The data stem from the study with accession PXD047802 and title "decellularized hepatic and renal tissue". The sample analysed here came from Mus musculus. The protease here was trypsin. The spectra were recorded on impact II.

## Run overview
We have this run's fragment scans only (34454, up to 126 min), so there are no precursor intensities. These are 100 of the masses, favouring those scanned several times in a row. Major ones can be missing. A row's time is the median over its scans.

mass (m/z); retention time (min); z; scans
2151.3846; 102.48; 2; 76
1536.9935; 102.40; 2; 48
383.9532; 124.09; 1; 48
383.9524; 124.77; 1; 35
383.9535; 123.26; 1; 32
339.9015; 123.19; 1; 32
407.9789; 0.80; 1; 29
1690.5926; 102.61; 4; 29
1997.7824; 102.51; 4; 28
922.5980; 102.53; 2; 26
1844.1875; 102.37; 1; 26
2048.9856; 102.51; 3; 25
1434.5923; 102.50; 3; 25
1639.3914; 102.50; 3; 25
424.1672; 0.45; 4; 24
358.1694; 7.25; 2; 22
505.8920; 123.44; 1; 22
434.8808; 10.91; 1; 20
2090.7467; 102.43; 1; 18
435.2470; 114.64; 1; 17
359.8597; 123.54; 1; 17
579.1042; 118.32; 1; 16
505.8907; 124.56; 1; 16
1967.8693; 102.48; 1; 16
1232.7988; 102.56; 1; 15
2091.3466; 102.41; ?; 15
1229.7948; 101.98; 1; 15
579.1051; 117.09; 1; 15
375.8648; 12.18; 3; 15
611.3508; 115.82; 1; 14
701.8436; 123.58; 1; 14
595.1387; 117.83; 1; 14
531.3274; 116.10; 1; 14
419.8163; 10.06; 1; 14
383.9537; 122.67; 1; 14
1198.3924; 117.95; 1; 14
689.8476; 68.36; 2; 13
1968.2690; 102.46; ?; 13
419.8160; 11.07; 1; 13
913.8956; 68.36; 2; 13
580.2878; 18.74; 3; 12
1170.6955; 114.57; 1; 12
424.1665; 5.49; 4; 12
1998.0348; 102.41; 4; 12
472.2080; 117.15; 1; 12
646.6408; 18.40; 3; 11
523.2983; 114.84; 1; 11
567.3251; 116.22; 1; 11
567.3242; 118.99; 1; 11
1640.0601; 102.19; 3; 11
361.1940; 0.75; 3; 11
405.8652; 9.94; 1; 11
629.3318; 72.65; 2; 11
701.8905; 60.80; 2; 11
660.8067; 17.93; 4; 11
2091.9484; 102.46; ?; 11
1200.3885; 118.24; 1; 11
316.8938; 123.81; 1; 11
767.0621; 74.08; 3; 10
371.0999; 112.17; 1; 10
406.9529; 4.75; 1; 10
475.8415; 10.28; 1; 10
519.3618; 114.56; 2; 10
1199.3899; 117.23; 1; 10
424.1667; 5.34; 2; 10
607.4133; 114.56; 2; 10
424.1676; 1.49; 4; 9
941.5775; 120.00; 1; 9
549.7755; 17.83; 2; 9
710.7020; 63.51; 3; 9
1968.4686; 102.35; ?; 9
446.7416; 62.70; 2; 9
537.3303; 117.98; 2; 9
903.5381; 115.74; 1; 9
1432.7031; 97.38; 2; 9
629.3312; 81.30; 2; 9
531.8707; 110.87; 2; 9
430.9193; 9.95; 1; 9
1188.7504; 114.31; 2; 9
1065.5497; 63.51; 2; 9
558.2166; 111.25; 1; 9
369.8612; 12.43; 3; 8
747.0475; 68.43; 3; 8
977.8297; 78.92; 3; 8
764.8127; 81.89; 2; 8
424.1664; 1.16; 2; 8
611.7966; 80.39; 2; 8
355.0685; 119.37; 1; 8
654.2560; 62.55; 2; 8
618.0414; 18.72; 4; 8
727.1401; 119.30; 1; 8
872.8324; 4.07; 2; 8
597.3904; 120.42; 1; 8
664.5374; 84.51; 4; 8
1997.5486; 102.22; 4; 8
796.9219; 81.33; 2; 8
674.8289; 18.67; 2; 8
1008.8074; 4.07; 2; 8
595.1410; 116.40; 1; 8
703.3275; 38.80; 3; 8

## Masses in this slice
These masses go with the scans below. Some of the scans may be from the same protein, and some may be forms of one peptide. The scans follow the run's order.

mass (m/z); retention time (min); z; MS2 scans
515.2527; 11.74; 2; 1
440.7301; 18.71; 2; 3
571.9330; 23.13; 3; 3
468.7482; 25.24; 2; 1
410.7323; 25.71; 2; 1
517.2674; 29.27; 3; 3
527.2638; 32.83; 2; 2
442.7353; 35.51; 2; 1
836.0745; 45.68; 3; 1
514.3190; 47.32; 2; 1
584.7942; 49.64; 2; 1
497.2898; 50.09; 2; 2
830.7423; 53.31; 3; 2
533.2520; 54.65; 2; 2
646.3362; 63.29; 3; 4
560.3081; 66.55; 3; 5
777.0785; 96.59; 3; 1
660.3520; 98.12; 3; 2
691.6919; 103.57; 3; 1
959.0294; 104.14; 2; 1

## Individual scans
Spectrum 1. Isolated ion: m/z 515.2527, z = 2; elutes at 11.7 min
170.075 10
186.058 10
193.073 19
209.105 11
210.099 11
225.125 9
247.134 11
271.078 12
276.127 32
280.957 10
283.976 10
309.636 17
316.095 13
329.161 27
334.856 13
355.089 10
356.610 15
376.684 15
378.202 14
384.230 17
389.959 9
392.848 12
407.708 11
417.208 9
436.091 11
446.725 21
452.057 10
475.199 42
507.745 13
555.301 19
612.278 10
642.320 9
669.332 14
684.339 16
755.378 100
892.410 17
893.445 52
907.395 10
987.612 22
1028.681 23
Ions assigned: 555.301 (y5); 684.339 (y6); 755.378 (y7); 446.725 (y8^2); 475.199 (b4); 247.134 (a2)
Interpretation: HHAEHSVGR [secure, 98%]
Source protein: Fibronectin (Fn1, P11276)

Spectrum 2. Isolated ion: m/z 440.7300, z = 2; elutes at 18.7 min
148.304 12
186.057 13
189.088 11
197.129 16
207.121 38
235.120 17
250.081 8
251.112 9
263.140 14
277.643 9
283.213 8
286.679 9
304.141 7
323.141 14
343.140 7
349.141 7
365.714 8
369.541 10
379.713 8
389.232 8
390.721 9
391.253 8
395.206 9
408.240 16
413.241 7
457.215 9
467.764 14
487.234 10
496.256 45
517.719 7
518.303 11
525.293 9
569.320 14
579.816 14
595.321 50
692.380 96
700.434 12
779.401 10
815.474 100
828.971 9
Ions assigned: 395.206 (y3); 496.256 (y4); 595.321 (y5); 692.380 (y6); 779.401 (y7); 189.088 (b2)
Interpretation: TSPVTGYR [secure, 99%]
Source protein: Fibronectin (Fn1, P11276)

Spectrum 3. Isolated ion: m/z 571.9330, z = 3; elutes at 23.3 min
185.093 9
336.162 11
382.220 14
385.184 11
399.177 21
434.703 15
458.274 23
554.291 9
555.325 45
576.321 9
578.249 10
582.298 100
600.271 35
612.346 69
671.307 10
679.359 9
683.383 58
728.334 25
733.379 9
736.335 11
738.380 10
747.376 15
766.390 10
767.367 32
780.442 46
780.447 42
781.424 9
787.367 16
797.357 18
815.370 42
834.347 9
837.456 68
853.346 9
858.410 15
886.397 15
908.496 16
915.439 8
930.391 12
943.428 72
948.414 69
Ions assigned: 578.249 (y5); 736.335 (y7); 948.414 (y9); 382.220 (b4); 582.298 (b6); 679.359 (b7); 766.390 (b8); 930.391 (y9-18)
Interpretation: RPGAAEPSPDGTTGHTY [probable, 85%]
Source protein: Fibronectin (Fn1, P11276)

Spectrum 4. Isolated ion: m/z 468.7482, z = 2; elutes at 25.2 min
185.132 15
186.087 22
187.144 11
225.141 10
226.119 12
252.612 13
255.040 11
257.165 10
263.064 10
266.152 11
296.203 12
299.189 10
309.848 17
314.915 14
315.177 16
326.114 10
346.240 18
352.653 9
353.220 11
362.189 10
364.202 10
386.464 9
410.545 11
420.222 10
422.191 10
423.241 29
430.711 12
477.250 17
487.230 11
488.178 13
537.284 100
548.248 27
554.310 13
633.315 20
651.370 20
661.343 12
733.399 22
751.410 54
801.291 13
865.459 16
Ions assigned: 423.241 (y3); 537.284 (y4); 751.410 (y6); 865.459 (y7); 186.087 (b2); 733.399 (y6-18)
Interpretation: ANTINTFR [favoured, 80%] / AGGLTYAQR [outside chance, 10%]
Another sequence also explains some of the peaks.
Source protein: EGF-containing fibulin-like extracellular matrix protein 1 (Efemp1, Q8BPB5), if the peptide is right

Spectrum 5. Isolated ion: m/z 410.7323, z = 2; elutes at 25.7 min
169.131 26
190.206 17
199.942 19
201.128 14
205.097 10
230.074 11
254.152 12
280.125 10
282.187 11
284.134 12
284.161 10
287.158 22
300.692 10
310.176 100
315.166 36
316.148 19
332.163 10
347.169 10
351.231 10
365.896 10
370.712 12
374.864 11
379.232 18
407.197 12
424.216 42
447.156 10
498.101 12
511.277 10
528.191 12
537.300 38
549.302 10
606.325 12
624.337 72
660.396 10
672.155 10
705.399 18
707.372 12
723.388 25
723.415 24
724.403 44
Ions assigned: 310.176 (y2); 424.216 (y3); 537.300 (y4); 624.337 (y5); 723.415 (y6); 284.161 (b3); 511.277 (b5); 407.197 (y3-17); 606.325 (y5-18); 705.399 (y6-18); 379.232 (b4-18); 169.131 (a2); 315.166 (int(SIN))
Interpretation: PVSINYK [secure, 98%]
Source protein: Fibronectin (Fn1, P11276)

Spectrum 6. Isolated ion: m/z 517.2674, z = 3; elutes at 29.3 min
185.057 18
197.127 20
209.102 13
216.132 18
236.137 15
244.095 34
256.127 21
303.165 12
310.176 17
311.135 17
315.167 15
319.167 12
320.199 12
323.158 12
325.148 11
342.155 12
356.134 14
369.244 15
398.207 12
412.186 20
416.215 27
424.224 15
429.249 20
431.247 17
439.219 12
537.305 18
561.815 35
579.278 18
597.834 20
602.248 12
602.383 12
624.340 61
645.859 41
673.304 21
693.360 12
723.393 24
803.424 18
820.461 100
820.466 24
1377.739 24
Relative to scan 5, this peptide measures about 729.33 Da heavier. Recurring here: that scan's y2, y3, y4 and y5.
Ions assigned: 310.176 (y2); 424.224 (y3); 537.305 (y4); 624.340 (y5); 723.393 (y6); 820.461 (y7); 561.815 (y10^2); 645.859 (y12^2); 1377.739 (y13); 602.248 (b7); 803.424 (y7-17); 303.165 (int(SSK)); 315.167 (int(SIN))
Interpretation: GDSPASSKPVSINYK [secure, 99%]
Source protein: Fibronectin (Fn1, P11276)

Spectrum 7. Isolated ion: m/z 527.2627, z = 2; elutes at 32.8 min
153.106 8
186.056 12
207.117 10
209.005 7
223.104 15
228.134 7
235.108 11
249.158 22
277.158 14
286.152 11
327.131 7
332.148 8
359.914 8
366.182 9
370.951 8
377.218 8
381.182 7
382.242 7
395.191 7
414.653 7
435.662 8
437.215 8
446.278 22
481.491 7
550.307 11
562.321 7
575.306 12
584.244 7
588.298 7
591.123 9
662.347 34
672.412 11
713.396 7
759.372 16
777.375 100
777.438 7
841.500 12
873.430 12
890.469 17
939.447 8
Ions assigned: 446.278 (y4); 575.306 (y5); 662.347 (y6); 777.375 (y7); 890.469 (y8); 277.158 (b2); 759.372 (y7-18); 873.430 (y8-17); 437.215 (y8-17^2); 249.158 (a2)
Interpretation: YLDSEASIR [secure, 99%]
Source protein: Laminin subunit alpha-5 (Lama5, Q61001)

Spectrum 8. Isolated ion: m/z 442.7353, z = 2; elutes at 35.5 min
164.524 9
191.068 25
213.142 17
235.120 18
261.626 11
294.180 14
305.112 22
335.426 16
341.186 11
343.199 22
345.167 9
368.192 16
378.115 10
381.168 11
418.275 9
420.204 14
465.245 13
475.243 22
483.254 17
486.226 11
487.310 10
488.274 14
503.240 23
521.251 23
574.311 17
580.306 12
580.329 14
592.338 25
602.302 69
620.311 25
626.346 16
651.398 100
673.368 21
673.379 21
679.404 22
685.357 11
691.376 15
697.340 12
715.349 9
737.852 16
Ions assigned: 235.120 (b2); 420.204 (b4); 521.251 (b5); 620.311 (b6); 345.167 (b3-18); 503.240 (b5-18); 602.302 (b6-18); 483.254 (int(PQGTV))
Interpretation: HPQGTVVF [probable, 95%]
Source protein: Laminin subunit alpha-5 (Lama5, Q61001)

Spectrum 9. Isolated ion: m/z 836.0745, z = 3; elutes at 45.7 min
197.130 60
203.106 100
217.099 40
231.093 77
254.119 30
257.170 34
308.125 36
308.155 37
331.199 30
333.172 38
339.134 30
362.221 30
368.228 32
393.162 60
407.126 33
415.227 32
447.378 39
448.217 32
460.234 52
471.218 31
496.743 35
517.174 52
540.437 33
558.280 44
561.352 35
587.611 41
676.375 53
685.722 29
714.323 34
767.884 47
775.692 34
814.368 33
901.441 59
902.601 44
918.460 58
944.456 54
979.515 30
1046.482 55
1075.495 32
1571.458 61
Ions assigned: 918.460 (y8); 231.093 (b2); 1046.482 (b9); 901.441 (y8-17); 558.280 (y10-17^2); 203.106 (a2)
Interpretation: TEIDKPSQM[+15.9949]QVTDVQDNSISVR [outside chance, 25%] / TEIDKP[+15.9949]SQMQVTDVQDNSISVR [outside chance, 10%]
The doubt is over which residue is modified.
Source protein: Fibronectin (Fn1, P11276), if the peptide is right

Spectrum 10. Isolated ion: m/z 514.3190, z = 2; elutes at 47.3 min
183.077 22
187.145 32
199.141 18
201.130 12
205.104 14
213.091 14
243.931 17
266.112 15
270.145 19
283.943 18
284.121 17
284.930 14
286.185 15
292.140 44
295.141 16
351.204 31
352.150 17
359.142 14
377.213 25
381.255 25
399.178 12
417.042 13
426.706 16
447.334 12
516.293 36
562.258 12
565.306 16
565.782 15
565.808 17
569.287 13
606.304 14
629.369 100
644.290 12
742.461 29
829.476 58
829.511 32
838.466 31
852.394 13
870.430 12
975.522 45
Ions assigned: 516.293 (y5); 629.369 (y6); 742.461 (y7); 829.476 (y8); 199.141 (b2); 381.255 (b4-18)
Interpretation: VVSIIAVNGR [favoured, 70%]
Source protein: Fibronectin (Fn1, P11276), if the peptide is right

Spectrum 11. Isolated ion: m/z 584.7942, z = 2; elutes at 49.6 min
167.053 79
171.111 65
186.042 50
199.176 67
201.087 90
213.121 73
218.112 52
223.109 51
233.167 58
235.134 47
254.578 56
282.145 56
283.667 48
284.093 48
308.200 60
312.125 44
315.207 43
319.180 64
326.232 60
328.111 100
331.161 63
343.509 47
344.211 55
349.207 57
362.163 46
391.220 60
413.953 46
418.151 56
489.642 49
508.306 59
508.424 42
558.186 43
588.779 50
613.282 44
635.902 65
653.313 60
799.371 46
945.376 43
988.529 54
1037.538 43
Ions assigned: 218.112 (y2); 653.313 (b6); 201.087 (y2-17); 328.111 (b3-18)
Interpretation: EESPPLIGQQA [uncertain, 60%]
Source protein: Fibronectin (Fn1, P11276), if the peptide is right

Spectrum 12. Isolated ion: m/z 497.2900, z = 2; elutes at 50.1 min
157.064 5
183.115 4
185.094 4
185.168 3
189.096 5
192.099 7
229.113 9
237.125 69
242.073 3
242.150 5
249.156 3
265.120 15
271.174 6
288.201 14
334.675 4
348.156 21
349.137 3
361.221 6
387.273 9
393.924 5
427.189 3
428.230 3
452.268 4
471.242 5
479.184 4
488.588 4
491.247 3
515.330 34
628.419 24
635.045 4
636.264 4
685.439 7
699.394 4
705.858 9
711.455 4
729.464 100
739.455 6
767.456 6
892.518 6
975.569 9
Ions assigned: 288.201 (y2); 387.273 (y3); 515.330 (y4); 628.419 (y5); 729.464 (y6); 892.518 (y7); 265.120 (b2); 271.174 (y2-17); 711.455 (y6-18); 348.156 (b3-18); 237.125 (a2); 242.150 (int(IQ))
Interpretation: TYTIQVLR [secure, 99%]
Source protein: Fibronectin (Fn1, P11276)

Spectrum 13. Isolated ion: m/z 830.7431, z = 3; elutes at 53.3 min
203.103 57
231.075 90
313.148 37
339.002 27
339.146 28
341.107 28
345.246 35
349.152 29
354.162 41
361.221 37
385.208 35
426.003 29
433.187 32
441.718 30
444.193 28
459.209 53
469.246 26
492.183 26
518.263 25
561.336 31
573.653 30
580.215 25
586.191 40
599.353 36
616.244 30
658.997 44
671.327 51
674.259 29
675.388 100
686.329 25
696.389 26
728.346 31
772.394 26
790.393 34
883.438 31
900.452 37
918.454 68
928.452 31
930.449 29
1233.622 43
Ions assigned: 361.221 (y3); 561.336 (y5); 675.388 (y6); 790.393 (y7); 918.454 (y8); 1233.622 (y11); 459.209 (b4); 772.394 (y7-18); 900.452 (y8-18); 441.718 (b8-17^2); 671.327 (b12-17^2); 728.346 (b13-18^2); 203.103 (a2); 444.193 (int(PSQM))
Interpretation: TEIDKPSQMQVTDVQDNSISVR [probable, 90%]
Source protein: Fibronectin (Fn1, P11276)

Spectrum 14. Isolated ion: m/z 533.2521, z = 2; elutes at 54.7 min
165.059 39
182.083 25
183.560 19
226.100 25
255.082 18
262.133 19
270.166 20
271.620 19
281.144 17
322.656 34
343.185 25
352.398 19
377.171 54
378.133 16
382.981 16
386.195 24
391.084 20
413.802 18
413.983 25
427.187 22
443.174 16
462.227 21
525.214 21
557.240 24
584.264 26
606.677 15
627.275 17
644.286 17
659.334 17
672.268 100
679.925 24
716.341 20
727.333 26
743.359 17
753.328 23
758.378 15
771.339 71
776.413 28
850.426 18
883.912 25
Ions assigned: 182.083 (y1); 850.426 (y7); 525.214 (b5); 672.268 (b6); 771.339 (b7); 753.328 (b7-18); 377.171 (b7-18^2); 644.286 (a6)
Interpretation: NTGDHFVLY [secure, 98%]
Source protein: Laminin subunit alpha-5 (Lama5, Q61001)

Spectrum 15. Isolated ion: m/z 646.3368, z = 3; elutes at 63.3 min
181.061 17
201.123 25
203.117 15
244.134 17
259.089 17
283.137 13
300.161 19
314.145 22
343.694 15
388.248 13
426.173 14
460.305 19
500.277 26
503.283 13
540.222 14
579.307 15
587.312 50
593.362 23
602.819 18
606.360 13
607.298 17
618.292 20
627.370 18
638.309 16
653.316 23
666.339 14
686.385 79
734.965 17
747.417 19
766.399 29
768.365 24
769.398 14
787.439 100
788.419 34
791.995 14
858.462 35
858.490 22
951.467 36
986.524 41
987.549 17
Ions assigned: 500.277 (y4); 587.312 (y5); 686.385 (y6); 343.694 (y6^2); 787.439 (y7); 858.462 (y8); 986.524 (y9); 259.089 (b2); 540.222 (b5); 653.316 (b6); 766.399 (b7); 951.467 (b9); 201.123 (int(TV)); 314.145 (int(GQQ)); 606.360 (int(PPLIGQ))
Interpretation: EESPPLIGQQATVSDIPR [secure, 99%]
Source protein: Fibronectin (Fn1, P11276)

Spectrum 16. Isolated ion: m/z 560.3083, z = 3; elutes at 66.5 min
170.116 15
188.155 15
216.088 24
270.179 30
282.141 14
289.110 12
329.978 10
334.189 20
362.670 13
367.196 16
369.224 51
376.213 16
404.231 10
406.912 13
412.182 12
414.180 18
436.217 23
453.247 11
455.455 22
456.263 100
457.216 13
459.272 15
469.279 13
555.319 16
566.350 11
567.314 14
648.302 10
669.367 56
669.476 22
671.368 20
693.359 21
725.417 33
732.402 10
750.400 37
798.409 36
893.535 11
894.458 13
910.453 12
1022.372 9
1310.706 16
Ions assigned: 369.224 (y3); 456.263 (y4); 555.319 (y5); 669.367 (y6); 798.409 (y7); 453.247 (b5); 1310.706 (b13); 894.458 (y8-17); 436.217 (b5-17); 750.400 (b8-18); 270.179 (int(GVI))
Interpretation: PAQGVITTLENVSPPR [probable, 90%]
Source protein: Fibronectin (Fn1, P11276)

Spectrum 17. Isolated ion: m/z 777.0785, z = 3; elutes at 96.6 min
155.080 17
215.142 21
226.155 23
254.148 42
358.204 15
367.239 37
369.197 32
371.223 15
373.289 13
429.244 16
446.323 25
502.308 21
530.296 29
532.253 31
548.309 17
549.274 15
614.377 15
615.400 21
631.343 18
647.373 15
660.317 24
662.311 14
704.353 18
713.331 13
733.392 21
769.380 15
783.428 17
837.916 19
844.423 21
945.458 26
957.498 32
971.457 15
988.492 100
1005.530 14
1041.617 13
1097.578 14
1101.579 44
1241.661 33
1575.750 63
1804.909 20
Ions assigned: 369.197 (y3); 532.253 (y4); 660.317 (y5); 988.492 (y8); 1101.579 (y9); 1804.909 (y15); 971.457 (y8-17); 837.916 (y14-17^2); 254.148 (b3-18); 783.428 (b8-18); 1097.578 (b11-18); 530.296 (int(PGVIY))
Interpretation: GLTPGVIYEGQLISIQQYGHR [probable, 90%]
Source protein: Fibronectin (Fn1, P11276)

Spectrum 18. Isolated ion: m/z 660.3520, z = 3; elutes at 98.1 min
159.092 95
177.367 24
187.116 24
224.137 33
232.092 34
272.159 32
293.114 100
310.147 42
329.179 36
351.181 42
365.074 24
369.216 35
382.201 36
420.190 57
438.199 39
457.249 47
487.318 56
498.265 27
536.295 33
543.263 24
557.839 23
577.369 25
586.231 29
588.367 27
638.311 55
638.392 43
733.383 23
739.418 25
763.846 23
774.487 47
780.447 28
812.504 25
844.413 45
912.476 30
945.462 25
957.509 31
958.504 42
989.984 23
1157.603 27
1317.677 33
Ions assigned: 438.199 (y3); 638.311 (y5); 272.159 (b3); 369.216 (b4); 638.392 (b7); 293.114 (y2-17); 420.190 (y3-18); 733.383 (y6-18); 912.476 (b9-18)
Interpretation: GLTPGVIYEGQLISIQQY [probable, 90%]
Source protein: Fibronectin (Fn1, P11276)

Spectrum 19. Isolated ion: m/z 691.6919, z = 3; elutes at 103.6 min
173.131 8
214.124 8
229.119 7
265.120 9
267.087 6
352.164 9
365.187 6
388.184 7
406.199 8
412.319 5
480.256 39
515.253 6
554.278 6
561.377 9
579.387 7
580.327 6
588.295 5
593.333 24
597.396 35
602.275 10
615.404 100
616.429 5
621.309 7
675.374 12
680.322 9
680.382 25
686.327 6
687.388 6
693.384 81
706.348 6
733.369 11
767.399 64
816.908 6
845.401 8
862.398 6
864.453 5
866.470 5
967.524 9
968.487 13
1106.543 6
Ions assigned: 480.256 (y4); 593.333 (y5); 680.382 (y6); 767.399 (y7); 866.470 (y8); 967.524 (y9); 406.199 (b3); 733.369 (b6); 1106.543 (b9); 388.184 (b3-18); 602.275 (b5-18); 265.120 (a2)
Interpretation: EYIVDLEMLTVSSIGTFR [probable, 90%]
Source protein: EGF-containing fibulin-like extracellular matrix protein 1 (Efemp1, Q8BPB5)

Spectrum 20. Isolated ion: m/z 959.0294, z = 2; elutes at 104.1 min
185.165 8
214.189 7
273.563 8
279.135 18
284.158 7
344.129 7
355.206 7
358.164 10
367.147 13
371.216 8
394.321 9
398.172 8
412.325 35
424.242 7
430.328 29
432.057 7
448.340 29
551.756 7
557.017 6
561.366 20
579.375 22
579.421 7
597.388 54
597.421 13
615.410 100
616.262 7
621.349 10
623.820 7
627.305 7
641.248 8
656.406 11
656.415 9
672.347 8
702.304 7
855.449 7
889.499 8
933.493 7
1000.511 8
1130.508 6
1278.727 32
Ions assigned: 279.135 (y2); 1000.511 (b9)
Interpretation: LQSLVESQDLVISLLPY [uncertain, 55%]
Source protein: Alpha-aminoadipic semialdehyde synthase, mitochondrial (Aass, Q99K67), if the peptide is right

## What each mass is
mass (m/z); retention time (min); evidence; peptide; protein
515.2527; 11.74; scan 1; HHAEHSVGR; Fn1
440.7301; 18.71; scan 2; TSPVTGYR; Fn1
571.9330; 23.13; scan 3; RPGAAEPSPDGTTGHTY; Fn1
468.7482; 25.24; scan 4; ANTINTFR (uncertain); Efemp1, if the peptide is right
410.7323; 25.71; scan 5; PVSINYK; Fn1
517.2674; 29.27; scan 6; GDSPASSKPVSINYK; Fn1
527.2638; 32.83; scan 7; YLDSEASIR; Lama5
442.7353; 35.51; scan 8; HPQGTVVF; Lama5
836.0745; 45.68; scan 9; TEIDKPSQM[+15.9949]QVTDVQDNSISVR (only a guess); Fn1, if the peptide is right
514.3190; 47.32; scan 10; VVSIIAVNGR (uncertain); Fn1, if the peptide is right
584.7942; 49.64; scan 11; EESPPLIGQQA (uncertain); Fn1, if the peptide is right
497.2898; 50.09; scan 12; TYTIQVLR; Fn1
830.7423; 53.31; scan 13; TEIDKPSQMQVTDVQDNSISVR; Fn1
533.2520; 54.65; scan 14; NTGDHFVLY; Lama5
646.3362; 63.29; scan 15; EESPPLIGQQATVSDIPR; Fn1
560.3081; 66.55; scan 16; PAQGVITTLENVSPPR; Fn1
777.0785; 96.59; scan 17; GLTPGVIYEGQLISIQQYGHR; Fn1
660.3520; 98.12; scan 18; GLTPGVIYEGQLISIQQY; Fn1
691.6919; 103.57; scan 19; EYIVDLEMLTVSSIGTFR; Efemp1
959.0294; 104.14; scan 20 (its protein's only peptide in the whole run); LQSLVESQDLVISLLPY (uncertain); Aass, if the peptide is right (rests on one peptide)

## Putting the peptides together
- Scans 1, 2, 3, 5, 6, 12, 13, 15, 16, 17 and 18: 11 peptides of Fibronectin (Fn1, P11276). These scans cover residues 670-690, 1149-1156, 1482-1490, 1525-1542, 1615-1651, 1656-1663, 1893-1908 and 2425-2441 of its 2477 residues. Scans 9, 10 and 11 may belong here too.
- Scans 7, 8 and 14: 3 peptides of Laminin subunit alpha-5 (Lama5, Q61001). These scans cover residues 1171-1179, 1287-1294 and 2780-2788 of its 3718 residues.